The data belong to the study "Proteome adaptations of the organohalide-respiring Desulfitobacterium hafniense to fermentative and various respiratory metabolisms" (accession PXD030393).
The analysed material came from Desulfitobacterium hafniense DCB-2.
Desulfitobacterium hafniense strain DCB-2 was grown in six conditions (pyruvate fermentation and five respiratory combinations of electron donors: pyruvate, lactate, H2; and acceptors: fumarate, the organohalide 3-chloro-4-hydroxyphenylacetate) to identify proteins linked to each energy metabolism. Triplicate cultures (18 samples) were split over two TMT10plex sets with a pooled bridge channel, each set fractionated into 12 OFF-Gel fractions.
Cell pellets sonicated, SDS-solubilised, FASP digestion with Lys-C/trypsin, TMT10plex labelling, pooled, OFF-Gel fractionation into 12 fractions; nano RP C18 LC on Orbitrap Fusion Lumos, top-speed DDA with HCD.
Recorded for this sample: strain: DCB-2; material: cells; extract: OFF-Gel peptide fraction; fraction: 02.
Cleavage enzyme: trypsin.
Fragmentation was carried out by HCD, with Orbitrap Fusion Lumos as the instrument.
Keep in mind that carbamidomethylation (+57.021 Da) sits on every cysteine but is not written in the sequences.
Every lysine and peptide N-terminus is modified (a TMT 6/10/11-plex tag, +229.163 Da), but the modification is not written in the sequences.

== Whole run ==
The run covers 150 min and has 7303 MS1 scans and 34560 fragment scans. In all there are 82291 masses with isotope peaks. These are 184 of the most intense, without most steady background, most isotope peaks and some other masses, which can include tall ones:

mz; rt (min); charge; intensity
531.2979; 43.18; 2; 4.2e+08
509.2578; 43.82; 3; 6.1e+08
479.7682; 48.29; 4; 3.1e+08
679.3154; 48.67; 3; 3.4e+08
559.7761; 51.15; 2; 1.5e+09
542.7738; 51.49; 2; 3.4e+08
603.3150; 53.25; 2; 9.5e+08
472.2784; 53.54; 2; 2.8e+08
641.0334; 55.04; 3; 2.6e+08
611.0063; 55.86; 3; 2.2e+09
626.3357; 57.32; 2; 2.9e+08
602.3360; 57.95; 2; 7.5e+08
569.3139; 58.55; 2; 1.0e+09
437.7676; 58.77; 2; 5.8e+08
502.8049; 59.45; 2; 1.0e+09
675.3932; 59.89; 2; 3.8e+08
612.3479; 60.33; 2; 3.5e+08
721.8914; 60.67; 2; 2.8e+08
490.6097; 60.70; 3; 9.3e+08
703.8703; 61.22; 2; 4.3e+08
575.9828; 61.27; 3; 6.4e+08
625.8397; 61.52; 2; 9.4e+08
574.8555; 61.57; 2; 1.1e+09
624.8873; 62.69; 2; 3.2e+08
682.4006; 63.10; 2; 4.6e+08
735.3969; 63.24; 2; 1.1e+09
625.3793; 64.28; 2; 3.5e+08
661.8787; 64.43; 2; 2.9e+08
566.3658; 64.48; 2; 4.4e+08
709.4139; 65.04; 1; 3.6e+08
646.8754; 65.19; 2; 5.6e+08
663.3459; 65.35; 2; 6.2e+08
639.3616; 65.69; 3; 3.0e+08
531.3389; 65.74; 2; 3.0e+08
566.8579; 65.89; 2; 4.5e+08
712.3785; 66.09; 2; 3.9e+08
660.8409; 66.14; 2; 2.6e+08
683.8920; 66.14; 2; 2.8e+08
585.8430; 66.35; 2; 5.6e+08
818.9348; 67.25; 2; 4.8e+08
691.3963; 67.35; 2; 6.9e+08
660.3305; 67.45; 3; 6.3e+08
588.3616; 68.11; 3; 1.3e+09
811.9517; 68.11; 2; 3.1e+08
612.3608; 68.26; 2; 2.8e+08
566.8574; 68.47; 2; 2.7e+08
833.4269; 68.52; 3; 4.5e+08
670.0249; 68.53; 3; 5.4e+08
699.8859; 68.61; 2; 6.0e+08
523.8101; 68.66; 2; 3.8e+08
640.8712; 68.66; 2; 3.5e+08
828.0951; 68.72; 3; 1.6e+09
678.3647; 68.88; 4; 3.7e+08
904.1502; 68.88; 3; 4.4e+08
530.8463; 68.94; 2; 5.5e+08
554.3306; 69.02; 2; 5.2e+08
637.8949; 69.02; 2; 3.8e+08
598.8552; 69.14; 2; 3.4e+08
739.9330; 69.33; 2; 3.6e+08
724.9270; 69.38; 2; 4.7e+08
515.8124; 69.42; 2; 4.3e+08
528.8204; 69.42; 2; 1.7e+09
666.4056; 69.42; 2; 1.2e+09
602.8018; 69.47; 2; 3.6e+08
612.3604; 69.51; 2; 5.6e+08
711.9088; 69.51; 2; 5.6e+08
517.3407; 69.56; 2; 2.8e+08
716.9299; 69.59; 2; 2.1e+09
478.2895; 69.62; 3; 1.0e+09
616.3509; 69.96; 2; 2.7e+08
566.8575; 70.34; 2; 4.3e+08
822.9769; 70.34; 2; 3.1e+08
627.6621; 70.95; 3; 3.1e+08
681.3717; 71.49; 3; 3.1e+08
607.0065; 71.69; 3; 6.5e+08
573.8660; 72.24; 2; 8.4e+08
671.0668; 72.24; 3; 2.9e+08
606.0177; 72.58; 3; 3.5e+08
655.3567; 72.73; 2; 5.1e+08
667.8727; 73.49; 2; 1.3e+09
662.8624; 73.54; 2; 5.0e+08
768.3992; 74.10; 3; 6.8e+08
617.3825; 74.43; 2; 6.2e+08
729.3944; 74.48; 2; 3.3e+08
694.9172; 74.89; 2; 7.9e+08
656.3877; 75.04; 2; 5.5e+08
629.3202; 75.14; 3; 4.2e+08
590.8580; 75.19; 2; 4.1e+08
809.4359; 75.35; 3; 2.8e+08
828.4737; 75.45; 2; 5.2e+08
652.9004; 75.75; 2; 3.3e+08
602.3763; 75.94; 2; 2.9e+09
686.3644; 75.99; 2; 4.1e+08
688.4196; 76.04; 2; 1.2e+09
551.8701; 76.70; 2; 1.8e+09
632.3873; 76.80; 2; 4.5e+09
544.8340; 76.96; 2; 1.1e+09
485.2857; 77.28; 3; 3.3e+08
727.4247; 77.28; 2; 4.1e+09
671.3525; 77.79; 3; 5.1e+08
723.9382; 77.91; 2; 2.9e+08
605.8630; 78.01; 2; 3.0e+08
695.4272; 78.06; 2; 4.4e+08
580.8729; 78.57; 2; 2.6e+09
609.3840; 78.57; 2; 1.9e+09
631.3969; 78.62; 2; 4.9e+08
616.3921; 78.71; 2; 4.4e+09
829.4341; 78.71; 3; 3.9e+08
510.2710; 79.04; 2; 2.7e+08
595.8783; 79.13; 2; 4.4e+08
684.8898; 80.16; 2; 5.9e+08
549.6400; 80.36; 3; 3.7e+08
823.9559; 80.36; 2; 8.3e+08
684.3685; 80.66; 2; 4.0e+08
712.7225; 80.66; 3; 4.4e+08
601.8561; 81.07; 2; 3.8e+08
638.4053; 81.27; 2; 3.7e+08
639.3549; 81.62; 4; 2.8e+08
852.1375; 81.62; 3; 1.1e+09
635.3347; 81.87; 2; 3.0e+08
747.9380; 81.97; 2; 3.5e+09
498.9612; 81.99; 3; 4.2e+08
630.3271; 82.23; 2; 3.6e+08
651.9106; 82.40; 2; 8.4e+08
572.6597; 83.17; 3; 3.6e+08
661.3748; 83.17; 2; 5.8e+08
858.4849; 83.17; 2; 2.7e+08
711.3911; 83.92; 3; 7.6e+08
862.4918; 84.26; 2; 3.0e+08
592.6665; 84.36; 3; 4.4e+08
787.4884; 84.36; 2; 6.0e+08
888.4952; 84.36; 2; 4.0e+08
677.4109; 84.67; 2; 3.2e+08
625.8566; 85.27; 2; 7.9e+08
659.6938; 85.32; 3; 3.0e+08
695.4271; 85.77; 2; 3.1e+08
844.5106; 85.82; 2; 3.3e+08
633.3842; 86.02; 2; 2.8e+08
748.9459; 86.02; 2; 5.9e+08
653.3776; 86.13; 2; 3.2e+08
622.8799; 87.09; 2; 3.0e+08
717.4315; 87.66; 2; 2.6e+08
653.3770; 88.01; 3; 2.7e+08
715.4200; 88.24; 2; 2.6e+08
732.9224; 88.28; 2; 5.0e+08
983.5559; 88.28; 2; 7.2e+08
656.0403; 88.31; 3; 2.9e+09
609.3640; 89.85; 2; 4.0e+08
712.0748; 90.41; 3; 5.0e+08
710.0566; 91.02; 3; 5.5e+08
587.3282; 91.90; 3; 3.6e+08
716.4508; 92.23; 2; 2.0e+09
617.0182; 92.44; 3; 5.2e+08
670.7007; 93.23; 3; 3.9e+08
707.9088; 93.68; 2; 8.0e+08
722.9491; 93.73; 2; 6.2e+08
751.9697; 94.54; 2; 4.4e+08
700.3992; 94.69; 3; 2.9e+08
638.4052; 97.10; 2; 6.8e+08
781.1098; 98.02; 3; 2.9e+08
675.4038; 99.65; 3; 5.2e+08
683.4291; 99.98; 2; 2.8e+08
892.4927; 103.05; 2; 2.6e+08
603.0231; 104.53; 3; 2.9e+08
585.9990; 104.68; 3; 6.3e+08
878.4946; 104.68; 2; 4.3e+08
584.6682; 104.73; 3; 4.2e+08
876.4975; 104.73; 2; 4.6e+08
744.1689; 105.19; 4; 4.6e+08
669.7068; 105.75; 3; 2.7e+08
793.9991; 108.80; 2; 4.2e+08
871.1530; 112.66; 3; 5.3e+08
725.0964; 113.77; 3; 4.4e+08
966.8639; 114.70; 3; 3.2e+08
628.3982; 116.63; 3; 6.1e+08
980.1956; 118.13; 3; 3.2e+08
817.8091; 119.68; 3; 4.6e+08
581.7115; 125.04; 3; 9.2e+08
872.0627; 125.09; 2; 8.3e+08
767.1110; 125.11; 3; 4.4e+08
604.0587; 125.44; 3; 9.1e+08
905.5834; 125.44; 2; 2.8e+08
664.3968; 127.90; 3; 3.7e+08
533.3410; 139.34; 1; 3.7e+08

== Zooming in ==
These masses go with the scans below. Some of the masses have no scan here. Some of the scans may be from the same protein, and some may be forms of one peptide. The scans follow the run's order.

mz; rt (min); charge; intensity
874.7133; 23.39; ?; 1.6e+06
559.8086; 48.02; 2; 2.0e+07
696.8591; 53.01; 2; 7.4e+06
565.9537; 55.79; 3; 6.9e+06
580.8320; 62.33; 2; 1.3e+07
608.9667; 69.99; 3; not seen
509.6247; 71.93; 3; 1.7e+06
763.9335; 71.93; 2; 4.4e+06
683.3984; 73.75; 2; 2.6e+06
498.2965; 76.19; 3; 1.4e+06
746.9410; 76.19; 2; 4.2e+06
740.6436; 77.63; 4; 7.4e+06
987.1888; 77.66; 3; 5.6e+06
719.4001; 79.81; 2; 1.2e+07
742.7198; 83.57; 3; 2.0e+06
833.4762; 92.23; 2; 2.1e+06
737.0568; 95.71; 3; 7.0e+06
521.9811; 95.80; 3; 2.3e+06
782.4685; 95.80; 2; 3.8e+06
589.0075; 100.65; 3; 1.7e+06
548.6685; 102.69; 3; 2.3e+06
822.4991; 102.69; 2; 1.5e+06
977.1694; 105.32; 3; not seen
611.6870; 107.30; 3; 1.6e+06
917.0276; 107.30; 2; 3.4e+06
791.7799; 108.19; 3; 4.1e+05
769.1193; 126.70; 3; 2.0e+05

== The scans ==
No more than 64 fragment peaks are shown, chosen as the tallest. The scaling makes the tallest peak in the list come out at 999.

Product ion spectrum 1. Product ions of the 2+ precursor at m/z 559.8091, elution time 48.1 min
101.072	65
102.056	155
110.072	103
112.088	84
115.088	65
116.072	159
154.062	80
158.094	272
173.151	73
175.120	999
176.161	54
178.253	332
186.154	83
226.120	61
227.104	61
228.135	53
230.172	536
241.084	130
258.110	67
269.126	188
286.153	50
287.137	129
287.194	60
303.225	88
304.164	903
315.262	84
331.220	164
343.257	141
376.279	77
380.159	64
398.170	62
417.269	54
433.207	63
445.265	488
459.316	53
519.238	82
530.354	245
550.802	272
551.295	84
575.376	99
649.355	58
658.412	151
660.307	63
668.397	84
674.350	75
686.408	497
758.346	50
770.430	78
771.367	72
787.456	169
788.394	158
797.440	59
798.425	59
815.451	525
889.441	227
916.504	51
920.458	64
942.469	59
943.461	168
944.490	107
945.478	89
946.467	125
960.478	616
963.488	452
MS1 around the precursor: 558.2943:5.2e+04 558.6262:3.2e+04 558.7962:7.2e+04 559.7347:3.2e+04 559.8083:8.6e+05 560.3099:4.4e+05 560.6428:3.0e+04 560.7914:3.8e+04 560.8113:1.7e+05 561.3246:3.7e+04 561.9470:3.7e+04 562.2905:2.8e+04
Top hit: TNLQEER
Probability correct: 0.95
Peak identities: 175.120 [y1] | 304.164 [y2] | 230.172 [whole tag] | 815.451 [b5] | 686.408 [b4] | 445.265 [b2] | 550.802 [precursor-H2O++] | 158.094 [y1-NH3] | 530.354 [a3] | 787.456 [a5] | 331.220 [b1] | 788.394 [y6] | 102.056 [imm. E] | 658.412 [a4] | 287.137 [y2-NH3] | 944.490 [b6] | 303.225 [a1] | 112.088 [imm. R-NH3] | 551.295 [precursor-NH3++] | 668.397 [b4-H2O] | 674.350 [y5] | 771.367 [y6-NH3] | 258.110 [internal QE] | 101.072 [imm. Q] | 433.207 [y3] | 798.425 [b5-NH3] | 797.440 [b5-H2O] | 417.269 [a2] | 228.135 [internal NL] | 916.504 [a6] | 286.153 [y2-H2O]

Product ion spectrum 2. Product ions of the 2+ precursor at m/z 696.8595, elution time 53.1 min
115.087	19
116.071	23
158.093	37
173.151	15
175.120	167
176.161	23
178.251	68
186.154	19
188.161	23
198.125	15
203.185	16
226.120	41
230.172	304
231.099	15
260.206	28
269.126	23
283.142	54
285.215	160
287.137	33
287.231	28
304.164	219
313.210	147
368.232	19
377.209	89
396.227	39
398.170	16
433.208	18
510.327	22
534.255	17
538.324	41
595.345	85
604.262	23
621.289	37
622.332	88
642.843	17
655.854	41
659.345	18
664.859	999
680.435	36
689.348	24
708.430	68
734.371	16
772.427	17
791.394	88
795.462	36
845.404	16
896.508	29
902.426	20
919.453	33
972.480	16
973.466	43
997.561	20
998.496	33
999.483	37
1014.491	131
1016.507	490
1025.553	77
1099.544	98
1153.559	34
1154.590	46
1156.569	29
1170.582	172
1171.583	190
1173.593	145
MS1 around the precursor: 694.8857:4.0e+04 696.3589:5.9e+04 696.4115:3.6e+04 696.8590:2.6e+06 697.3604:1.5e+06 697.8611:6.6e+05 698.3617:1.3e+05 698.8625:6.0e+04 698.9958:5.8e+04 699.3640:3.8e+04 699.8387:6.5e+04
Top hit: M(ox)PQGISTEER
Probability correct: 0.99
Peak identities: 664.859 [precursor-CH4SO++] | 1016.507 [y9] | 230.172 [whole tag] | 304.164 [y2] | 175.120 [y1] | 377.209 [b1] | 791.394 [y7] | 595.345 [b4-CH4SO] | 1025.553 [b8-CH4SO] | 708.430 [b5-CH4SO] | 283.142 [internal PQG] | 1154.590 [b9-CH4SO] | 538.324 [b3-CH4SO] | 396.227 [internal PQGI] | 621.289 [y5] | 999.483 [y9-NH3] | 158.093 [y1-NH3] | 795.462 [b6-CH4SO] | 998.496 [y9-H2O] | 919.453 [y8] | 287.137 [y2-NH3] | 896.508 [b7-CH4SO] | 604.262 [y5-NH3] | 902.426 [y8-NH3] | 659.345 [b4] | 433.208 [y3] | 772.427 [b5] | 534.255 [y4] | 734.371 [y6]

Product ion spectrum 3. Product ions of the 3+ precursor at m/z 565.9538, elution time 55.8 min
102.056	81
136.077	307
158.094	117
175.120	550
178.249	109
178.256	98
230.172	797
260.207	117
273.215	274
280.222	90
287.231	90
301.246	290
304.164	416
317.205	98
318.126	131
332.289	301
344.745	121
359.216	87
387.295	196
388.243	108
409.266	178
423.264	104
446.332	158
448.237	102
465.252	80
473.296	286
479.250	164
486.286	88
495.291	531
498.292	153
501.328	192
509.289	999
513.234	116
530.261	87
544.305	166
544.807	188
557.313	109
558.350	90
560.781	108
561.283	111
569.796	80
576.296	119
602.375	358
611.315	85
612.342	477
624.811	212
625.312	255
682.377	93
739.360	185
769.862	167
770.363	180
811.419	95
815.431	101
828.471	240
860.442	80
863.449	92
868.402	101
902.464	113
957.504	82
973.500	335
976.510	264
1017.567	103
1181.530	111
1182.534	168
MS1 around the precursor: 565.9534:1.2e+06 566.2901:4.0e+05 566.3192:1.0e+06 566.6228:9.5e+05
Top hit: ERPSEEYQLCR
Probability correct: 0.99
Peak identities: 230.172 [whole tag] | 175.120 [y1] | 136.077 [imm. Y] | 625.312 [b8++ iso1] | 624.811 [b8++] | 739.360 [y5] | 479.250 [b6++] | 498.292 [b2-NH3] | 318.126 [y2-NH3] | 576.296 [y4] | 158.094 [y1-NH3] | 561.283 [b7++ iso1] | 1181.530 [y9] | 560.781 [b7++] | 448.237 [y3] | 868.402 [y6] | 811.419 [b5-NH3] | 682.377 [b4-NH3] | 359.216 [b1] | 102.056 [imm. E]
Probable co-eluting peptide: SALTPEER/2 at m/z 566.32, with 304.164 [y2] | 388.243 [b2] | 501.328 [b3] | 530.261 [y4] | 602.375 [b4] | 815.431 [y7] | 828.471 [b6]

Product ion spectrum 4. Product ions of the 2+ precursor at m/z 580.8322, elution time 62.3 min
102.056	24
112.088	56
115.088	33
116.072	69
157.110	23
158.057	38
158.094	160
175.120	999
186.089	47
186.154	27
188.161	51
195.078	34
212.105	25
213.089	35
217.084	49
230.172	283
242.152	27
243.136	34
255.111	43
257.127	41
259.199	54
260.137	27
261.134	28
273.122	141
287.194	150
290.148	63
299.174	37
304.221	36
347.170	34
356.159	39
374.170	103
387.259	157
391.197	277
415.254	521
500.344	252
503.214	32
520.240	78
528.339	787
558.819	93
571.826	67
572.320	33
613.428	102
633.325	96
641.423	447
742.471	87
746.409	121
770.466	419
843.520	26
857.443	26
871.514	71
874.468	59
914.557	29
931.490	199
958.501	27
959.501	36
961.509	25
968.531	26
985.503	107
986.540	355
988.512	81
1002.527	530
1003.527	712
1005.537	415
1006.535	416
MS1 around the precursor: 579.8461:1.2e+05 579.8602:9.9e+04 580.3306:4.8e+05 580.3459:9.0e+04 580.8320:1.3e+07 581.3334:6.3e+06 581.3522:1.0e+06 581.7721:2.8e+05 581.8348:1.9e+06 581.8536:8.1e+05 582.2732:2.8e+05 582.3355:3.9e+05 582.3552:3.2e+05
Top hit: GQLIETDR
Probability correct: 0.99
Peak identities: 175.120 [y1] | 528.339 [b3] | 415.254 [b2] | 641.423 [b4] | 770.466 [b5] | 986.540 [b7] | 230.172 [whole tag] | 391.197 [y3] | 500.344 [a3] | 158.094 [y1-NH3] | 387.259 [a2] | 287.194 [b1] | 273.122 [y2-NH3] | 746.409 [y6] | 374.170 [y3-NH3] | 613.428 [a4] | 633.325 [y5] | 742.471 [a5] | 520.240 [y4] | 871.514 [b6] | 571.826 [precursor-H2O++] | 290.148 [y2] | 874.468 [y7] | 112.088 [imm. R-NH3] | 259.199 [a1] | 217.084 [internal TD] | 243.136 [internal IE] | 572.320 [precursor-NH3++] | 503.214 [y4-NH3] | 242.152 [internal QL] | 857.443 [y7-NH3] | 843.520 [a6] | 968.531 [b7-H2O] | 102.056 [imm. E] | 157.110 [y1-H2O]

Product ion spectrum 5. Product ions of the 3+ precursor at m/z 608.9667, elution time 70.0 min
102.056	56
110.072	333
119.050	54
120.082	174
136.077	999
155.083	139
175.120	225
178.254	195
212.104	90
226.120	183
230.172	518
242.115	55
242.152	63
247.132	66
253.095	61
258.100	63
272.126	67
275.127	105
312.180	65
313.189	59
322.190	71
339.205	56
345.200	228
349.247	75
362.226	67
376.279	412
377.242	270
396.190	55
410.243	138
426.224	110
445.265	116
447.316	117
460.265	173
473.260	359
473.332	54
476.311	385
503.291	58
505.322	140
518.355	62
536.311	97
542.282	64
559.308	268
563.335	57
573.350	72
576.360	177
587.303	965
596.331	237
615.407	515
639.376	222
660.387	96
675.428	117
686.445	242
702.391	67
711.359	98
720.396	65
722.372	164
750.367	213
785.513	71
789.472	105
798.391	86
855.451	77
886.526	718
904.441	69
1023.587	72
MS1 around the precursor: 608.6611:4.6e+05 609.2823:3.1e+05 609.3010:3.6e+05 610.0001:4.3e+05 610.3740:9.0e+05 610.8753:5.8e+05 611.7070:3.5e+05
Top hit: FVYTDGDSDGINHR
Probability correct: 0.99
Peak identities: 136.077 [imm. Y] | 230.172 [whole tag] | 476.311 [b2] | 110.072 [imm. H] | 377.242 [b1] | 596.331 [y5] | 175.120 [y1] | 639.376 [b3] | 120.082 [imm. F] | 426.224 [y3] | 711.359 [y6] | 798.391 [y7] | 855.451 [b5] | 349.247 [a1] | 312.180 [y2]

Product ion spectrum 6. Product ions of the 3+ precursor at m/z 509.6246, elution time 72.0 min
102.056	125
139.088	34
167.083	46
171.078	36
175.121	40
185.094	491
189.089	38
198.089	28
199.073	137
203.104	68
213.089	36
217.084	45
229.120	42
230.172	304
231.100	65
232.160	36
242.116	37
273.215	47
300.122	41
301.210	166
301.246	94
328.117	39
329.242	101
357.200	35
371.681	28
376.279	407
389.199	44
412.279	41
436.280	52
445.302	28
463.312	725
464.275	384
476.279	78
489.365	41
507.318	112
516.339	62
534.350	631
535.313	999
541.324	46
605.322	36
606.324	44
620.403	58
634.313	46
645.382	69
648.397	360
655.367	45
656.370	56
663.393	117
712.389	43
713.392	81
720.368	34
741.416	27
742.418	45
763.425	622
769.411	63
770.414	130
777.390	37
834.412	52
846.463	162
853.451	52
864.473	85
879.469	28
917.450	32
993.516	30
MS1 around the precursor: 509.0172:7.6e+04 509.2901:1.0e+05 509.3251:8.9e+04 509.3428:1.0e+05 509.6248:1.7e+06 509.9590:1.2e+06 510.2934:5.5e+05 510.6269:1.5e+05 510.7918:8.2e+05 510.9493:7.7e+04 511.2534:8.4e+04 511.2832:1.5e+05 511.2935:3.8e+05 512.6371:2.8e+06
Top hit: AYAIDTEASK
Probability correct: 0.99
Peak identities: 535.313 [b3] | 463.312 [y2] | 534.350 [y3] | 763.425 [b5] | 376.279 [y1] | 464.275 [b2] | 648.397 [b4] | 230.172 [whole tag] | 301.210 [b1] | 846.463 [b6-H2O] | 199.073 [internal DT-H2O] | 102.056 [imm. E] | 663.393 [y4] | 507.318 [a3] | 864.473 [b6] | 645.382 [y4-H2O] | 203.104 [internal TE-CO] | 231.100 [internal TE] | 516.339 [y3-H2O] | 620.403 [a4] | 436.280 [a2] | 273.215 [a1] | 217.084 [internal DT] | 229.120 [internal ID] | 189.089 [internal DT-CO] | 232.160 [y2++] | 213.089 [internal TE-H2O] | 605.322 [y9-NH3++] | 993.516 [b7] | 879.469 [y6] | 445.302 [y2-H2O]

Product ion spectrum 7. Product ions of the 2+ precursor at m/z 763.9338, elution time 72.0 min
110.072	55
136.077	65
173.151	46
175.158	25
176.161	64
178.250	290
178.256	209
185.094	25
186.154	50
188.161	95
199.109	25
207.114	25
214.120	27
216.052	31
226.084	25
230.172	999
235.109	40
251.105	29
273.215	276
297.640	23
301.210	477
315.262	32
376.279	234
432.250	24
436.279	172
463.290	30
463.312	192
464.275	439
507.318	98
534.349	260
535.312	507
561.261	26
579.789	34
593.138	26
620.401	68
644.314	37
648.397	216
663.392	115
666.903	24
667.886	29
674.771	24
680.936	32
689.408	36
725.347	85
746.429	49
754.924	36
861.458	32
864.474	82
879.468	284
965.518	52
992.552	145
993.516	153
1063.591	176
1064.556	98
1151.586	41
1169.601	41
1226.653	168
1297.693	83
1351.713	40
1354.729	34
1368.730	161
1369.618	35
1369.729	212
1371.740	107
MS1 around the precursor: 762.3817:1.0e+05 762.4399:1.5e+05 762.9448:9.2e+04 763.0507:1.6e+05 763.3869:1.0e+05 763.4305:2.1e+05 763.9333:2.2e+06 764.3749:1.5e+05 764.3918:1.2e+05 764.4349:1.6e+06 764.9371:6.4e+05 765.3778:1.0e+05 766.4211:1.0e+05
Same neutral mass as scan 6, at another charge and at about the same time. Recurring here: scan 6's b4, b6, b7, y1, y2, y3, y4 and y6.
Top hit: AYAIDTEASK
Probability correct: 0.99
Peak identities: 230.172 [whole tag] | 535.312 [b3] | 301.210 [b1] | 464.275 [b2] | 879.468 [y6] | 273.215 [a1] | 534.349 [y3] | 376.279 [y1] | 648.397 [b4] | 463.312 [y2] | 1063.591 [y8] | 436.279 [a2] | 1226.653 [y9] | 993.516 [b7] | 992.552 [y7] | 663.392 [y4] | 1064.556 [b8] | 507.318 [a3] | 864.474 [b6] | 620.401 [a4] | 136.077 [imm. Y] | 965.518 [a7] | 746.429 [y5-H2O] | 1151.586 [b9] | 235.109 [internal YA] | 754.924 [precursor-H2O++] | 861.458 [y6-H2O] | 207.114 [internal YA-CO]

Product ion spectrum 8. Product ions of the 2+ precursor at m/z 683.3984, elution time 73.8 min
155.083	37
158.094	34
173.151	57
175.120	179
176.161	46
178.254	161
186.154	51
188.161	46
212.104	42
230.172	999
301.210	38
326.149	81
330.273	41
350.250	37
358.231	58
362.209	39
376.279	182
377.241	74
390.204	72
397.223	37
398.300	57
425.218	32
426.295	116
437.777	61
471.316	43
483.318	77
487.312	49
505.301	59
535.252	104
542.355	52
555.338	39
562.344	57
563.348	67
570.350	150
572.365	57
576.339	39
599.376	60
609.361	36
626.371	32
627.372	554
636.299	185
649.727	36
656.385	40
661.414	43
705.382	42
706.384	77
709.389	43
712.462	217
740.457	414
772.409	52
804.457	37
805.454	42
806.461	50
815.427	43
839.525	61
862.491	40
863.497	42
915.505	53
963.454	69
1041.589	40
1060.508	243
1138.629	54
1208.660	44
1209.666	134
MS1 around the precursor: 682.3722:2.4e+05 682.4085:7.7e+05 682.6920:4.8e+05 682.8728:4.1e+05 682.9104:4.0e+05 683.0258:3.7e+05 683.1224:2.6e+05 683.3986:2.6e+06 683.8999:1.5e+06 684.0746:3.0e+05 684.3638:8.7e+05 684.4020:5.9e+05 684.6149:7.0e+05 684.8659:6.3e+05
Top hit: FQAEVGEK
Probability correct: 0.90
Peak identities: 230.172 [whole tag] | 376.279 [y1] | 377.241 [b1] | 505.301 [b2] | 562.344 [y3] | 487.312 [y2-H2O] | 661.414 [y4] | 705.382 [b4] | 576.339 [b3] | 804.457 [b5]

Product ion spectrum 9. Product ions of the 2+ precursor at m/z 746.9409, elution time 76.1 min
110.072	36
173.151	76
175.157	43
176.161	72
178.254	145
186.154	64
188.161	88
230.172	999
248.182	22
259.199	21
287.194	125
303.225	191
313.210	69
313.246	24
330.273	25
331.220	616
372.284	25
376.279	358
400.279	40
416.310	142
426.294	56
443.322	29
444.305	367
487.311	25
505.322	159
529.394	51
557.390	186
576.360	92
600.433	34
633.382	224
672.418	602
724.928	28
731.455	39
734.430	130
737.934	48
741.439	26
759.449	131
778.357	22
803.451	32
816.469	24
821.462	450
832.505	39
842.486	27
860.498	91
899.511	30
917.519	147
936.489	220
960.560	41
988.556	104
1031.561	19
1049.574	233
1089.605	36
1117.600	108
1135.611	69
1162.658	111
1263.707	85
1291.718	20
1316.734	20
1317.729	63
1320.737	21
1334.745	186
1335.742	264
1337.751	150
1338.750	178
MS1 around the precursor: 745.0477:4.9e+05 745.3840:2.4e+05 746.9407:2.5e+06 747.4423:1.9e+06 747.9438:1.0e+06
Top hit: TILDSTGAEK
Probability correct: 0.99
Peak identities: 230.172 [whole tag] | 331.220 [b1] | 672.418 [b4] | 821.462 [y6] | 444.305 [b2] | 376.279 [y1] | 1049.574 [y8] | 633.382 [y4] | 936.489 [y7] | 303.225 [a1] | 557.390 [b3] | 505.322 [y2] | 917.519 [b7] | 416.310 [a2] | 759.449 [b5] | 734.430 [y5] | 1162.658 [y9] | 1117.600 [b9] | 988.556 [b8] | 576.360 [y3] | 860.498 [b6] | 426.294 [b2-H2O] | 529.394 [a3] | 737.934 [precursor-H2O++] | 960.560 [a8] | 832.505 [a6] | 731.455 [a5] | 1089.605 [a9] | 803.451 [y6-H2O] | 899.511 [b7-H2O] | 842.486 [b6-H2O] | 741.439 [b5-H2O] | 487.311 [y2-H2O] | 1031.561 [y8-H2O]

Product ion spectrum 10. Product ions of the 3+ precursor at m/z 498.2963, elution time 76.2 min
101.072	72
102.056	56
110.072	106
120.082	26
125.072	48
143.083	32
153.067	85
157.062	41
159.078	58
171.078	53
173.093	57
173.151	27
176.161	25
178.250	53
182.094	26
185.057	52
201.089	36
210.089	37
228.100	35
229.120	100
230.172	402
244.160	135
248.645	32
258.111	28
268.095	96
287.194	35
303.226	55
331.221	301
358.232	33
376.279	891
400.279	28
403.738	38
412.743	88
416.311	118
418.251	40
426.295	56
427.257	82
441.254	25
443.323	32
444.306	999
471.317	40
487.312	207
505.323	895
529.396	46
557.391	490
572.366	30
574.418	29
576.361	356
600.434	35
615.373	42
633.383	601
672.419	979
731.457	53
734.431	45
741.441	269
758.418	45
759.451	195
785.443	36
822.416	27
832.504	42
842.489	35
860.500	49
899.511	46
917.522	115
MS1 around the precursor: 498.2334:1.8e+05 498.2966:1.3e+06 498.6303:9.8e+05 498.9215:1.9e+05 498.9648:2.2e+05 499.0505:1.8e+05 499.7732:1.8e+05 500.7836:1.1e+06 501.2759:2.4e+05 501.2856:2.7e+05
The same neutral mass as scan 9, at another charge and at about the same time. Recurring here: scan 9's b5, b6, b7, y1, y2, y3, y4 and y5.
Top hit: TILDSTGAEK
Probability correct: 0.99
Peak identities: 444.306 [b2] | 672.419 [b4] | 505.323 [y2] | 376.279 [y1] | 633.383 [y4] | 557.391 [b3] | 230.172 [whole tag] | 576.361 [y3] | 331.221 [b1] | 741.441 [b5-H2O] | 487.312 [y2-H2O] | 759.451 [b5] | 244.160 [y2-H2O++] | 416.311 [a2] | 917.522 [b7] | 229.120 [internal LD] | 159.078 [internal TG] | 173.093 [internal AE-CO] | 426.295 [b2-H2O] | 102.056 [imm. E] | 303.226 [a1] | 731.457 [a5] | 860.500 [b6] | 899.511 [b7-H2O] | 529.396 [a3] | 734.431 [y5] | 615.373 [y4-H2O] | 832.504 [a6] | 201.089 [internal AE] | 842.489 [b6-H2O] | 258.111 [internal GAE]

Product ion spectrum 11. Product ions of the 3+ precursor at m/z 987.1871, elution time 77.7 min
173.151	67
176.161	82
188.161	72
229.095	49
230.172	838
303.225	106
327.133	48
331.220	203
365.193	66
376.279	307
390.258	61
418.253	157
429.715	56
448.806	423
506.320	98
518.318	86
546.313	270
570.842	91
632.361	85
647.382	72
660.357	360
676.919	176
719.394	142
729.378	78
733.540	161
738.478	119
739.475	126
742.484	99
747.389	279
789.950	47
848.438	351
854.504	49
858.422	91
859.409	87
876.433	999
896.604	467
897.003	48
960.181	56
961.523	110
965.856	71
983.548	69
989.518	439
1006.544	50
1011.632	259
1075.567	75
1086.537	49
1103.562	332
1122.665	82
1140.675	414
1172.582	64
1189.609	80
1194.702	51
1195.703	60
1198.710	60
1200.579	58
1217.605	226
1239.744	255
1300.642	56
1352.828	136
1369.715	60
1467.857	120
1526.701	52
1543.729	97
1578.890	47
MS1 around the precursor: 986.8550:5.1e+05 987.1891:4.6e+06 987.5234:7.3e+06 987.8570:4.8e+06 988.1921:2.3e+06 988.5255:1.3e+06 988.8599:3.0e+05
Top hit: TSQNSELNNM(ox)QDLVEDYKK
Probability correct: 0.99
Peak identities: 876.433 [b6] | 230.172 [whole tag] | 896.604 [y3] | 989.518 [b7] | 448.806 [y3++] | 1140.675 [y5] | 660.357 [b4] | 848.438 [a6] | 1103.562 [b8] | 376.279 [y1] | 747.389 [b5] | 546.313 [b3] | 1011.632 [y4] | 1239.744 [y6] | 1217.605 [b9] | 331.220 [b1] | 676.919 [y7++] | 733.540 [y2] | 418.253 [b2] | 719.394 [a5] | 1352.828 [y7] | 1467.857 [y8] | 961.523 [a7] | 303.225 [a1] | 506.320 [y4++] | 1543.729 [b12-CH4SO] | 858.422 [b6-H2O] | 570.842 [y5++] | 859.409 [b6-NH3] | 518.318 [a3] | 632.361 [a4] | 1122.665 [y5-H2O] | 1189.609 [a9] | 729.378 [b5-H2O] | 1075.567 [a8] | 965.856 [precursor-CH4SO+++] | 390.258 [a2] | 1200.579 [b9-NH3] | 1300.642 [b10-CH4SO] | 1086.537 [b8-NH3] | 229.095 [internal NN] | 789.950 [y9-NH3++] | 1578.890 [y9-NH3]

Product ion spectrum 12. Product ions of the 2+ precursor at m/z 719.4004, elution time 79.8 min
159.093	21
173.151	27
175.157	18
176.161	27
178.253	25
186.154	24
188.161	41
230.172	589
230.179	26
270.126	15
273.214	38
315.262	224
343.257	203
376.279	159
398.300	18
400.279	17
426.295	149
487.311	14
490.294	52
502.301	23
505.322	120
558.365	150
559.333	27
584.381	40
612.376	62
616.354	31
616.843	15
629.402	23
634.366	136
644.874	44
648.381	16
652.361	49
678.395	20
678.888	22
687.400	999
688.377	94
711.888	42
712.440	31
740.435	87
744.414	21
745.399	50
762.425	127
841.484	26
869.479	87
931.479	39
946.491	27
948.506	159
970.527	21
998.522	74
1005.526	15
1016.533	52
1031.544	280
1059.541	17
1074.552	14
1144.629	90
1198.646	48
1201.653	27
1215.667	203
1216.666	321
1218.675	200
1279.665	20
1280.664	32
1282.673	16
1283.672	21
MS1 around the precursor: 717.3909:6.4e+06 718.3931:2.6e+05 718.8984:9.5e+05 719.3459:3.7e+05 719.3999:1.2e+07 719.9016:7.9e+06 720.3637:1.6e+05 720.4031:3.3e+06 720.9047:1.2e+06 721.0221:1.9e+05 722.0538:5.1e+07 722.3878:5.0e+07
Top hit: LM(ox)WQEEK
Probability correct: 0.99
Peak identities: 687.400 [precursor-CH4SO++] | 230.172 [whole tag] | 1031.544 [y6-CH4SO] | 315.262 [a1] | 343.257 [b1] | 376.279 [y1] | 948.506 [y5] | 426.295 [b2-CH4SO] | 634.366 [y3] | 762.425 [y4] | 505.322 [y2] | 740.435 [b4-CH4SO] | 869.479 [b5-CH4SO] | 998.522 [b6-CH4SO] | 612.376 [b3-CH4SO] | 490.294 [b2] | 745.399 [y4-NH3] | 931.479 [y5-NH3] | 616.354 [y3-H2O] | 159.093 [imm. W] | 744.414 [y4-H2O] | 648.381 [a3] | 487.311 [y2-H2O]

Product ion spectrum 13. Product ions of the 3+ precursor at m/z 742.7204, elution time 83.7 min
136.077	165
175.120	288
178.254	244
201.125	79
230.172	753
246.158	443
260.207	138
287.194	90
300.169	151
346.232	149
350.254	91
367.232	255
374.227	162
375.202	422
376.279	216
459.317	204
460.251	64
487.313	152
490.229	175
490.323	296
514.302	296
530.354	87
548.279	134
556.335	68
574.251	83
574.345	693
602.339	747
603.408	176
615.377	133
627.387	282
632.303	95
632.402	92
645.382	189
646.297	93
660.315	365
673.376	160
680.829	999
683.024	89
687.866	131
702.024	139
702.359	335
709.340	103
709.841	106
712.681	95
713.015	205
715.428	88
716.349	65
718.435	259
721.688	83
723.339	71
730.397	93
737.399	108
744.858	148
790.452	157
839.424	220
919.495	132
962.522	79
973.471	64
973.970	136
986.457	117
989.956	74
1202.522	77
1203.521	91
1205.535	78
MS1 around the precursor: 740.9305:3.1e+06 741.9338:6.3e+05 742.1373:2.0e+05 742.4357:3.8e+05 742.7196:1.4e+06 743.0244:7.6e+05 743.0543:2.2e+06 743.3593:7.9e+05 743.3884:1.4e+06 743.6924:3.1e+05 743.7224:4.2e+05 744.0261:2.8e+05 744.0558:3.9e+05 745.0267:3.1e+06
Top hit: HFLYESCNDIDINK
Probability correct: 0.99
Peak identities: 230.172 [whole tag] | 514.302 [b2] | 490.323 [y2] | 627.387 [b3] | 718.435 [y4] | 367.232 [b1] | 376.279 [y1] | 603.408 [y3] | 136.077 [imm. Y] | 790.452 [b4] | 919.495 [b5] | 460.251 [b5++]

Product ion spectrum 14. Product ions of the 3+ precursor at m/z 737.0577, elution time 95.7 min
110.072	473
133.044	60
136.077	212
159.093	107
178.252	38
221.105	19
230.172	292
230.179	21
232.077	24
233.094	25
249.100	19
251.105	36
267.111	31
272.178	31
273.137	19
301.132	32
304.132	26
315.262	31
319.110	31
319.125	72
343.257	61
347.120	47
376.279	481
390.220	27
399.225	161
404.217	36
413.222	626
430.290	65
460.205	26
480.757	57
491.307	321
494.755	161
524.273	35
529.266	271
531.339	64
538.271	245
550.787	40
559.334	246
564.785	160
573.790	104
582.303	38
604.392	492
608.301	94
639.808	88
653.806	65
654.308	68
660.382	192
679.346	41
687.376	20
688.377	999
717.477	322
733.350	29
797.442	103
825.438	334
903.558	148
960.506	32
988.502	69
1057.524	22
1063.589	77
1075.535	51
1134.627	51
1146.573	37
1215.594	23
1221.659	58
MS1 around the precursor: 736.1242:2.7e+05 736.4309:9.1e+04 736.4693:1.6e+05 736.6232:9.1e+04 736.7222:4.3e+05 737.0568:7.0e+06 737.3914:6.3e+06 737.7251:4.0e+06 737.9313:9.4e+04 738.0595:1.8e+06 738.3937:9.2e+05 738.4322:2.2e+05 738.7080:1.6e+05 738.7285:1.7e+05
Top hit: LSEEHYSACWLLDK
Probability correct: 0.99
Peak identities: 688.377 [b4] | 413.222 [b5++] | 604.392 [y3] | 376.279 [y1] | 110.072 [imm. H] | 825.438 [b5] | 717.477 [y4] | 491.307 [y2] | 230.172 [whole tag] | 529.266 [b7-H2O++] | 559.334 [b3] | 538.271 [b7++] | 136.077 [imm. Y] | 660.382 [a4] | 494.755 [b6++] | 564.785 [b8-H2O++] | 903.558 [y5] | 159.093 [imm. W] | 573.790 [b8++] | 797.442 [a5] | 1063.589 [y6] | 319.125 [internal CW-CO] | 988.502 [b6] | 654.308 [b9++ iso1] | 430.290 [b2] | 653.806 [b9++] | 531.339 [a3] | 343.257 [b1] | 133.044 [imm. C(cam)] | 1221.659 [y8] | 1075.535 [b7] | 1134.627 [y7] | 347.120 [internal CW] | 1146.573 [b8] | 251.105 [internal YS] | 404.217 [b5-H2O++] | 960.506 [a6] | 301.132 [internal HY] | 267.111 [internal EH] | 319.110 [internal SAC] | 315.262 [a1] | 460.205 [internal CWL] | 233.094 [internal YS-H2O] | 232.077 [internal AC] | 1057.524 [b7-H2O] | 273.137 [internal HY-CO] | 249.100 [internal EH-H2O]

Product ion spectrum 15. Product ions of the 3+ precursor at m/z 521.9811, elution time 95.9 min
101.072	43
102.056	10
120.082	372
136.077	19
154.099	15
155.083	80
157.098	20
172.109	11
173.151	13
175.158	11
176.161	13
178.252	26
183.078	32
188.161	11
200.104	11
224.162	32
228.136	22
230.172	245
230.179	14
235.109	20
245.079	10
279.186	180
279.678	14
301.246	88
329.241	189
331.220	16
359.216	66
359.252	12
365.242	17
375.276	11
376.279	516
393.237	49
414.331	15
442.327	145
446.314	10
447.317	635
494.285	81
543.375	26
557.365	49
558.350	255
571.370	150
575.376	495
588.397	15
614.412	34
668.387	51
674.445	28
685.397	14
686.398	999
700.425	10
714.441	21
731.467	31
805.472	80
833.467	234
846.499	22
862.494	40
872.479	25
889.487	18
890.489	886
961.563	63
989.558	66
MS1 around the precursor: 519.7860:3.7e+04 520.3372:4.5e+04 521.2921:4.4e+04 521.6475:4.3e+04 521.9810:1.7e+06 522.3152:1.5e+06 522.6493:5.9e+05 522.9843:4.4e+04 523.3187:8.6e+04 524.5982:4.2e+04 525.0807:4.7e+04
Top hit: VLEDFGVQAK
Probability correct: 0.99
Peak identities: 686.398 [b4] | 890.489 [b6] | 447.317 [y2] | 376.279 [y1] | 575.376 [y3] | 120.082 [imm. F] | 558.350 [y3-NH3] | 230.172 [whole tag] | 833.467 [b5] | 329.241 [b1] | 571.370 [b3] | 442.327 [b2] | 301.246 [a1] | 805.472 [a5] | 989.558 [b7] | 961.563 [a7] | 668.387 [b4-H2O] | 557.365 [y3-H2O] | 101.072 [imm. Q] | 862.494 [a6] | 224.162 [y2++] | 731.467 [y5] | 674.445 [y4] | 543.375 [a3] | 872.479 [b6-H2O] | 228.136 [internal VQ] | 714.441 [y5-NH3] | 157.098 [internal GV] | 414.331 [a2] | 279.678 [y3-NH3++] | 359.252 [y1-NH3] | 200.104 [internal QA] | 172.109 [internal QA-CO] | 102.056 [imm. E] | 245.079 [internal ED]

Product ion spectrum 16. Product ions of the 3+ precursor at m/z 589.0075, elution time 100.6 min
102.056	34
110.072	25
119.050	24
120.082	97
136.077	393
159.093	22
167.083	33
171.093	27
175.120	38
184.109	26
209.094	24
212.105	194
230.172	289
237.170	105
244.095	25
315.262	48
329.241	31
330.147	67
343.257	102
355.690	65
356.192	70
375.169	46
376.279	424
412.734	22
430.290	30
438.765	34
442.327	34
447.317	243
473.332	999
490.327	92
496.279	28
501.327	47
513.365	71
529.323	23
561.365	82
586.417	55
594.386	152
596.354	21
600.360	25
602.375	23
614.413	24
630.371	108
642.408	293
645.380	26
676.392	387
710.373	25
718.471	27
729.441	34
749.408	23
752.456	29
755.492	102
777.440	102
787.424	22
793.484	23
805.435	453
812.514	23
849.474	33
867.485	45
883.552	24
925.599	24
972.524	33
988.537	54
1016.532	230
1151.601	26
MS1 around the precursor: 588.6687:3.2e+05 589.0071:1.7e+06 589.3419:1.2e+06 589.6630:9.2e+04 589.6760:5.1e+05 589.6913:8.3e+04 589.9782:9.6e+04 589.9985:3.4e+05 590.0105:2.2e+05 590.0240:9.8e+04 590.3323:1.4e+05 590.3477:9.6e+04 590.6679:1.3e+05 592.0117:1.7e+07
Top hit: LFADEPNYLPK
Probability correct: 0.99
Peak identities: 473.332 [y2] | 805.435 [b5] | 376.279 [y1] | 136.077 [imm. Y] | 676.392 [b4] | 230.172 [whole tag] | 1016.532 [b7] | 212.105 [internal PN] | 237.170 [y2++] | 343.257 [b1] | 777.440 [a5] | 120.082 [imm. F] | 490.327 [b2] | 561.365 [b3] | 586.417 [y3] | 988.537 [a7] | 315.262 [a1] | 375.169 [internal PNY] | 102.056 [imm. E] | 184.109 [internal PN-CO] | 787.424 [b5-H2O]
Probable co-eluting peptide: VAEALVLHEISTGASNDLER/4 at m/z 589.07, with 175.120 [y1] | 529.323 [b3] | 600.360 [b4] | 812.514 [b6] | 925.599 [b7]

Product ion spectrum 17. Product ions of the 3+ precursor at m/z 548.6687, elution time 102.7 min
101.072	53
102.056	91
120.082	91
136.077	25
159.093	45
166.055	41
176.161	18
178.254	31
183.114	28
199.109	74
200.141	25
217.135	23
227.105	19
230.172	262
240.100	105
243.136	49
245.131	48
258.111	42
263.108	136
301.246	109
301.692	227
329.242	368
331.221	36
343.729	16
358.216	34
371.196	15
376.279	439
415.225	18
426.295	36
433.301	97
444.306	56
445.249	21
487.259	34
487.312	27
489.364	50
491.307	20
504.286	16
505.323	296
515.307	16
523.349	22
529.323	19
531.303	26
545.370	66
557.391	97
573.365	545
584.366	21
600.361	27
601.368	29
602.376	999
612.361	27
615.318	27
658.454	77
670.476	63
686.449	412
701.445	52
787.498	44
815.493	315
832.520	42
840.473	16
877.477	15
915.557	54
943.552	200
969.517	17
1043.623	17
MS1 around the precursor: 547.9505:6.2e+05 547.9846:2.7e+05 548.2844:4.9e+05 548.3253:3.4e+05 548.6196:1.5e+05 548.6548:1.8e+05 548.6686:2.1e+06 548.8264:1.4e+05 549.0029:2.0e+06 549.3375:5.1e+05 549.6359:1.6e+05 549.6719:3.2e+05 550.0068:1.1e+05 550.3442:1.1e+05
Top hit: VPFLEQVPEK
Probability correct: 0.99
Peak identities: 602.376 [y3] | 573.365 [b3] | 376.279 [y1] | 686.449 [b4] | 329.242 [b1] | 815.493 [b5] | 505.323 [y2] | 230.172 [whole tag] | 301.692 [y3++] | 943.552 [b6] | 301.246 [a1] | 240.100 [internal EQ-H2O] | 120.082 [imm. F] | 102.056 [imm. E] | 658.454 [a4] | 199.109 [internal PE-CO] | 545.370 [a3] | 915.557 [a6] | 101.072 [imm. Q] | 701.445 [y4] | 243.136 [internal LE] | 245.131 [internal PF] | 787.498 [a5] | 258.111 [internal EQ] | 426.295 [b2] | 487.259 [internal PFLE] | 358.216 [internal PFL] | 615.318 [internal PFLEQ] | 487.312 [y2-H2O] | 217.135 [internal PF-CO] | 584.366 [y3-H2O] | 227.105 [internal PE] | 371.196 [internal LEQ]

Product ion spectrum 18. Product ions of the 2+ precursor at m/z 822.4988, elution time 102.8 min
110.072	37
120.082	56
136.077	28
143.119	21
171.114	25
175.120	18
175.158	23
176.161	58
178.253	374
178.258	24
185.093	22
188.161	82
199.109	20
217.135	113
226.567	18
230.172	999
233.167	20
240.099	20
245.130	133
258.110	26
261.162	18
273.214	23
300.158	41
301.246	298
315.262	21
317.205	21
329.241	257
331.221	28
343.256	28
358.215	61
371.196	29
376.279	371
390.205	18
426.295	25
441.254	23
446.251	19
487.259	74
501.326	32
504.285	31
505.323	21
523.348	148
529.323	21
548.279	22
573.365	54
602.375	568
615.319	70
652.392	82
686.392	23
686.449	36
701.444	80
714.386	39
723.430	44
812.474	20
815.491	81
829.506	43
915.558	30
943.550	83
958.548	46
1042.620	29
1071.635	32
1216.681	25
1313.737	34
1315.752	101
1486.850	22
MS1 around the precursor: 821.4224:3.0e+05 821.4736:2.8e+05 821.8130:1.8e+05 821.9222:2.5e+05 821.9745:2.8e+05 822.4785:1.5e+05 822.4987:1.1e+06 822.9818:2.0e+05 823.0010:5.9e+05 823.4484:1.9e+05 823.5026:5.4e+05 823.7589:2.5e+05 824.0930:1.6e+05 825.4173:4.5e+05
Same neutral mass as scan 17, at another charge and at about the same time. Shared peaks include that scan's b3, b4, b5, b6, y1, y2, y3 and y4.
Top hit: VPFLEQVPEK
Probability correct: 0.99
Peak identities: 230.172 [whole tag] | 602.375 [y3] | 376.279 [y1] | 301.246 [a1] | 329.241 [b1] | 245.130 [internal PF] | 217.135 [internal PF-CO] | 1315.752 [y9] | 943.550 [b6] | 815.491 [b5] | 701.444 [y4] | 487.259 [internal PFLE] | 615.319 [internal PFLEQ] | 358.215 [internal PFL] | 120.082 [imm. F] | 573.365 [b3] | 958.548 [y6] | 829.506 [y5] | 714.386 [internal PFLEQV] | 686.449 [b4] | 1071.635 [y7] | 915.558 [a6] | 371.196 [internal LEQ] | 1042.620 [b7] | 258.110 [internal EQ] | 426.295 [b2] | 505.323 [y2] | 812.474 [y5-NH3] | 233.167 [internal FL-CO] | 240.099 [internal EQ-H2O] | 261.162 [internal FL] | 390.205 [internal FLE]

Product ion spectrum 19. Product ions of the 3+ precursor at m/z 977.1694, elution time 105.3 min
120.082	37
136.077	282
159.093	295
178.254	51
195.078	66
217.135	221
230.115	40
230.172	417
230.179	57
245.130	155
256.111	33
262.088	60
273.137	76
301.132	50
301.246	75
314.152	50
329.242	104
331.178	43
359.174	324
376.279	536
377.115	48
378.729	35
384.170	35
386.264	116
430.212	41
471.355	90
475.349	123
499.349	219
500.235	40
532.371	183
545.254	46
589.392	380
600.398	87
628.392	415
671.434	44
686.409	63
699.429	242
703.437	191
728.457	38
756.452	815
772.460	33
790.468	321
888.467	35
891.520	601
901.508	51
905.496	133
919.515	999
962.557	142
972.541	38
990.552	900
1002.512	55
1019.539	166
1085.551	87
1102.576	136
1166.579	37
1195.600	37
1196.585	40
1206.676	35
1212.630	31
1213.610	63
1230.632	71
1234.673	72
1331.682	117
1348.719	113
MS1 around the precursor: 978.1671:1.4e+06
Top hit: VGLEAGYAPFNWTQM(ox)NDSNGGVK
Probability correct: 0.99
Peak identities: 919.515 [b7] | 990.552 [b8] | 756.452 [b6] | 891.520 [a7] | 376.279 [y1] | 230.172 [whole tag] | 628.392 [b4] | 589.392 [y4] | 359.174 [internal PFN] | 790.468 [y6] | 159.093 [imm. W] | 136.077 [imm. Y] | 699.429 [b5] | 217.135 [internal PF-CO] | 499.349 [b3] | 703.437 [y5] | 532.371 [y3] | 1019.539 [y8] | 245.130 [internal PF] | 962.557 [a8] | 1102.576 [y9-CH4SO] | 905.496 [y7] | 475.349 [y2] | 1331.682 [y11-CH4SO] | 386.264 [b2] | 1348.719 [b11] | 329.242 [b1] | 471.355 [a3] | 600.398 [a4] | 273.137 [internal NW-CO] | 301.246 [a1] | 1234.673 [b10] | 1230.632 [y10-CH4SO] | 686.409 [y5-NH3] | 262.088 [internal M(ox)N] | 1002.512 [y8-NH3] | 901.508 [b7-H2O] | 301.132 [internal NW] | 377.115 [internal M(ox)ND] | 545.254 [internal PFNW] | 671.434 [a5] | 430.212 [internal APFN] | 230.115 [internal TQ] | 728.457 [a6] | 972.541 [b8-H2O] | 1166.579 [y9] | 120.082 [imm. F] | 1206.676 [a10] | 888.467 [y7-NH3] | 772.460 [y6-H2O]

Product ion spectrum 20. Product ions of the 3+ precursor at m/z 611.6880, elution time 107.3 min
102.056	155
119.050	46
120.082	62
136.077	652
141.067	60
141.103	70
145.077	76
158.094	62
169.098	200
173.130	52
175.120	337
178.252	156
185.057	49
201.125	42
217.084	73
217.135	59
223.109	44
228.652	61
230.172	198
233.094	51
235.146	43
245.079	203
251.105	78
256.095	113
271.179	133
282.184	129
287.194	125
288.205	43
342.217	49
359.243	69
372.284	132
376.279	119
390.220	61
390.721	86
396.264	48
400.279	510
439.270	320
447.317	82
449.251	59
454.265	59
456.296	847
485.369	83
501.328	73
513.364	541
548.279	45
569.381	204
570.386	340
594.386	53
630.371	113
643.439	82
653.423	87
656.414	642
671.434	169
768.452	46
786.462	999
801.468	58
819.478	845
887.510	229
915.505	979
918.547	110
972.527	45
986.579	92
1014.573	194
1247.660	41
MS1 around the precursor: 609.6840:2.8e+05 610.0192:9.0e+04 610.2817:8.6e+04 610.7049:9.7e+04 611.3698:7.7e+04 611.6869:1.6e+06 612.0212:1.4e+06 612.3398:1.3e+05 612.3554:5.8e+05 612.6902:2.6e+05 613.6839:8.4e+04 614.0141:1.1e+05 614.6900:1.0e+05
Top hit: GLIGTDEVYSLPALR
Probability correct: 0.99
Peak identities: 786.462 [b6] | 915.505 [b7] | 456.296 [y4] | 819.478 [y7] | 136.077 [imm. Y] | 656.414 [y6] | 513.364 [b3] | 400.279 [b2] | 570.386 [b4] | 175.120 [y1] | 439.270 [y4-NH3] | 887.510 [a7] | 569.381 [y5] | 245.079 [internal DE] | 169.098 [internal PA] | 230.172 [whole tag] | 1014.573 [b8] | 671.434 [b5] | 102.056 [imm. E] | 271.179 [y2-NH3] | 372.284 [a2] | 282.184 [internal LPA] | 287.194 [b1] | 918.547 [y8] | 986.579 [a8] | 653.423 [b5-H2O] | 485.369 [a3] | 643.439 [a5] | 251.105 [internal YS] | 217.084 [internal TD] | 141.103 [internal PA-CO] | 359.243 [y3] | 158.094 [y1-NH3] | 228.652 [y4++] | 801.468 [y7-H2O] | 173.130 [internal SL-CO] | 233.094 [internal YS-H2O] | 342.217 [y3-NH3] | 768.452 [b6-H2O] | 223.109 [internal YS-CO] | 288.205 [y2] | 201.125 [internal SL]

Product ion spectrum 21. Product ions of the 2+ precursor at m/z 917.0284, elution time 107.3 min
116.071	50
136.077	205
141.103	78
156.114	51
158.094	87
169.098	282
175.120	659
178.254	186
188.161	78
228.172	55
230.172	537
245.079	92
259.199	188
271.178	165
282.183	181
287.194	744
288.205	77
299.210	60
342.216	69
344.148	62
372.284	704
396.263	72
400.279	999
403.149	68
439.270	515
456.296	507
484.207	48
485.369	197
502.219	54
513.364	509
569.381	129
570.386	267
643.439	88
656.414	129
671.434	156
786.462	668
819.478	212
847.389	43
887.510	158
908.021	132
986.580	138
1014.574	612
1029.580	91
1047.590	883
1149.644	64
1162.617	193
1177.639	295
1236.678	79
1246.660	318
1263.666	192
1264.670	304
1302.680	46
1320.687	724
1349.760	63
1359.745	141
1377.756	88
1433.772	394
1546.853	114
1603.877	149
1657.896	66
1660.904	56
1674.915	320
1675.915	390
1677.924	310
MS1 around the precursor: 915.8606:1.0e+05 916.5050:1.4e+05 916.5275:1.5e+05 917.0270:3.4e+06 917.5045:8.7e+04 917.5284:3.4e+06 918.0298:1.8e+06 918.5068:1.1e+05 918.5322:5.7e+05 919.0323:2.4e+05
Same neutral mass as scan 20, in a different charge state and at about the same time. The peaks in common include that scan's b6, b8, y1, y2, y4, y5, y6 and y7.
Top hit: GLIGTDEVYSLPALR
Probability correct: 0.99
Peak identities: 400.279 [b2] | 1047.590 [y9] | 287.194 [b1] | 1320.687 [y12] | 372.284 [a2] | 786.462 [b6] | 175.120 [y1] | 1014.574 [b8] | 230.172 [whole tag] | 439.270 [y4-NH3] | 513.364 [b3] | 456.296 [y4] | 1433.772 [y13] | 1246.660 [b10-H2O] | 1264.670 [b10] | 1177.639 [b9] | 169.098 [internal PA] | 570.386 [b4] | 819.478 [y7] | 136.077 [imm. Y] | 485.369 [a3] | 1162.617 [y10] | 1263.666 [y11] | 259.199 [a1] | 282.183 [internal LPA] | 271.178 [y2-NH3] | 671.434 [b5] | 1359.745 [b11-H2O] | 986.580 [a8] | 908.021 [precursor-H2O++] | 656.414 [y6] | 569.381 [y5] | 1546.853 [y14] | 245.079 [internal DE] | 1029.580 [y9-H2O] | 1377.756 [b11] | 643.439 [a5] | 158.094 [y1-NH3] | 1236.678 [a10] | 141.103 [internal PA-CO] | 288.205 [y2] | 342.216 [y3-NH3] | 403.149 [internal GTDE] | 1149.644 [a9] | 1349.760 [a11] | 344.148 [internal DEV] | 1302.680 [y12-H2O]

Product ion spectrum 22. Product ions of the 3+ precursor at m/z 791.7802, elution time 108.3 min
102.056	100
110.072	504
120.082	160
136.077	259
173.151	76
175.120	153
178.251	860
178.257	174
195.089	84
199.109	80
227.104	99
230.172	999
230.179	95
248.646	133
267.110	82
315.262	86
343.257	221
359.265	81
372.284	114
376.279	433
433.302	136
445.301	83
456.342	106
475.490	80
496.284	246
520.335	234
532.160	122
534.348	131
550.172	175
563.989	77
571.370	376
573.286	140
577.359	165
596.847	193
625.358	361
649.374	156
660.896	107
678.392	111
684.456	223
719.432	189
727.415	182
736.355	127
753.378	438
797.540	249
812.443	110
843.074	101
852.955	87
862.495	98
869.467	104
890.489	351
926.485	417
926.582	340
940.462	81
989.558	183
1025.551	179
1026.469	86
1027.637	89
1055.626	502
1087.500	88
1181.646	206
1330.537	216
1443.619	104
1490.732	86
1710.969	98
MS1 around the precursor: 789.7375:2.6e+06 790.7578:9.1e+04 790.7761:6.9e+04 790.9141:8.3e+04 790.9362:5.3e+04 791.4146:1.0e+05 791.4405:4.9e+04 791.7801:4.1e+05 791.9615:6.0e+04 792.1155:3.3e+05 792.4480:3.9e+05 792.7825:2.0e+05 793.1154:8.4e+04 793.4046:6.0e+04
Top hit: LIDLLEEHGVVGGYEGSK
Probability correct: 0.99
Peak identities: 230.172 [whole tag] | 110.072 [imm. H] | 1055.626 [b7] | 376.279 [y1] | 926.485 [y7] | 571.370 [b3] | 625.358 [b9++] | 926.582 [b6] | 136.077 [imm. Y] | 797.540 [b5] | 520.335 [y3] | 684.456 [b4] | 343.257 [b1] | 1181.646 [y10] | 596.847 [b8++] | 1025.551 [y8] | 649.374 [y4] | 812.443 [y5] | 456.342 [b2] | 869.467 [y6] | 102.056 [imm. E] | 1027.637 [a7] | 315.262 [a1] | 195.089 [internal HG] | 445.301 [y2-H2O] | 267.110 [internal EH]

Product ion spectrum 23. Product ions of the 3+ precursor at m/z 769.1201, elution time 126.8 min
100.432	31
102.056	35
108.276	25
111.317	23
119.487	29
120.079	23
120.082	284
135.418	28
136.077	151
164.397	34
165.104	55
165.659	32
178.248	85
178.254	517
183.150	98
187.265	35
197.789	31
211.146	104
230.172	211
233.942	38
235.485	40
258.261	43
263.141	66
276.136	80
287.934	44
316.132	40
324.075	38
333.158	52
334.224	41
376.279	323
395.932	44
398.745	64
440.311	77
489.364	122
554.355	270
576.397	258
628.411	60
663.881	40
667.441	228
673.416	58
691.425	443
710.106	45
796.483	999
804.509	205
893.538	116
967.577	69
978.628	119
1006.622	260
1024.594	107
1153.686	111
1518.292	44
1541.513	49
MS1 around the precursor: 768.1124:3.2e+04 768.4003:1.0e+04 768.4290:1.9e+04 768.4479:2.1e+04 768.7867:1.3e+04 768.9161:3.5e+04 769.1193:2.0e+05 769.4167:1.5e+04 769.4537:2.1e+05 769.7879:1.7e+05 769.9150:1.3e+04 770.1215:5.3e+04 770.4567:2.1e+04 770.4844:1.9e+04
Top hit: PINLEPIFQGYIDSLK
Probability correct: 0.99
Peak identities: 796.483 [b5] | 691.425 [y4] | 376.279 [y1] | 120.082 [imm. F] | 554.355 [b3] | 1006.622 [b7] | 576.397 [y3] | 667.441 [b4] | 230.172 [whole tag] | 804.509 [y5] | 136.077 [imm. Y] | 489.364 [y2] | 978.628 [a7] | 893.538 [b6] | 1153.686 [b8] | 1024.594 [y7] | 211.146 [internal PI] | 183.150 [internal PI-CO] | 276.136 [internal FQ] | 440.311 [b2] | 967.577 [y6] | 673.416 [y4-H2O] | 333.158 [internal FQG] | 102.056 [imm. E]

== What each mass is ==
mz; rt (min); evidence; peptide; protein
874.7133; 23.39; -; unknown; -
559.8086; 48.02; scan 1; TNLQEER; Cell divisionFtsK/SpoIIIE (B8FYQ4)
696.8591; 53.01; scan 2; M(ox)PQGISTEER; Cell divisionFtsK/SpoIIIE (B8FYQ4)
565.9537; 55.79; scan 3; ERPSEEYQLCR; AAA ATPase central domain protein (B8G2H7)
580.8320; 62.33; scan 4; GQLIETDR; AAA ATPase central domain protein (B8G2H7)
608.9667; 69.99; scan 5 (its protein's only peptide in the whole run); FVYTDGDSDGINHR; Peptidase M56 BlaR1 (B8FRZ7) (rests on one peptide)
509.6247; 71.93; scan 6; AYAIDTEASK; AAA ATPase central domain protein (B8G2H7)
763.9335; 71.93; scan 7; AYAIDTEASK; AAA ATPase central domain protein (B8G2H7)
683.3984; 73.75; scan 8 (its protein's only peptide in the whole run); FQAEVGEK; histidine kinase (B8FSL7) (rests on one peptide)
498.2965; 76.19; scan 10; TILDSTGAEK; Cell divisionFtsK/SpoIIIE (B8FYQ4)
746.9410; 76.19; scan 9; TILDSTGAEK; Cell divisionFtsK/SpoIIIE (B8FYQ4)
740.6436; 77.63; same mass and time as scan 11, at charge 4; TSQNSELNNM(ox)QDLVEDYKK; KRT2 of Homo sapiens (or a close relative), a contaminant
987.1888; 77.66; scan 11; TSQNSELNNM(ox)QDLVEDYKK; KRT2 of Homo sapiens (or a close relative), a contaminant
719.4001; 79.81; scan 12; LM(ox)WQEEK; siroheme decarboxylase (B8G2L7)
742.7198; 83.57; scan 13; HFLYESCNDIDINK; AAA ATPase central domain protein (B8G2H7)
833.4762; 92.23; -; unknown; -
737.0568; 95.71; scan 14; LSEEHYSACWLLDK; Oligopeptide/dipeptide ABC transporter, ATPase subunit (B8FZY0)
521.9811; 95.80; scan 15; VLEDFGVQAK; Cell divisionFtsK/SpoIIIE (B8FYQ4)
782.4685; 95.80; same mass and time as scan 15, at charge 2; VLEDFGVQAK; Cell divisionFtsK/SpoIIIE (B8FYQ4)
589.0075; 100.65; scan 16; LFADEPNYLPK; Glycolate oxidase iron-sulfur subunit (B8FVY4)
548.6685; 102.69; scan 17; VPFLEQVPEK; Glycolate oxidase iron-sulfur subunit (B8FVY4)
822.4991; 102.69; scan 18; VPFLEQVPEK; Glycolate oxidase iron-sulfur subunit (B8FVY4)
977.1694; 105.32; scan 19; VGLEAGYAPFNWTQM(ox)NDSNGGVK; Extracellular solute-binding protein family 3 (B8FT93)
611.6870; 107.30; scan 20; GLIGTDEVYSLPALR; siroheme decarboxylase (B8G2L7)
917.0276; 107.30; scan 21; GLIGTDEVYSLPALR; siroheme decarboxylase (B8G2L7)
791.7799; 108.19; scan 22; LIDLLEEHGVVGGYEGSK; Cell divisionFtsK/SpoIIIE (B8FYQ4)
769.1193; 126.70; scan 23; PINLEPIFQGYIDSLK; KRT2 of Homo sapiens (or a close relative), a contaminant

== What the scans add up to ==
- Scans 1, 2, 9, 10, 15 and 22: 5 peptides of Cell divisionFtsK/SpoIIIE (Dhaf_2954, B8FYQ4). These scans cover residues 98-104, 233-242, 425-434, 730-739 and 841-858 of its 874 residues.
- Scans 3, 4, 6, 7 and 13: 4 peptides of AAA ATPase central domain protein (Dhaf_3309, B8G2H7). These scans cover residues 33-43, 223-232, 286-299 and 427-434 of its 617 residues.
- Scans 11 and 23: 2 peptides of Keratin, type II cytoskeletal 2 epidermal (KRT2, P35908, Homo sapiens), a common contaminant. These scans cover residues 222-237 and 248-266 of its 639 residues.
- Scans 12, 20 and 21: 2 peptides of siroheme decarboxylase (Dhaf_3349, B8G2L7). These scans cover residues 124-138 and 209-215 of its 337 residues.
- Scans 16, 17 and 18: 2 peptides of Glycolate oxidase iron-sulfur subunit (Dhaf_0706, B8FVY4). These scans cover residues 153-162 and 261-271 of its 414 residues.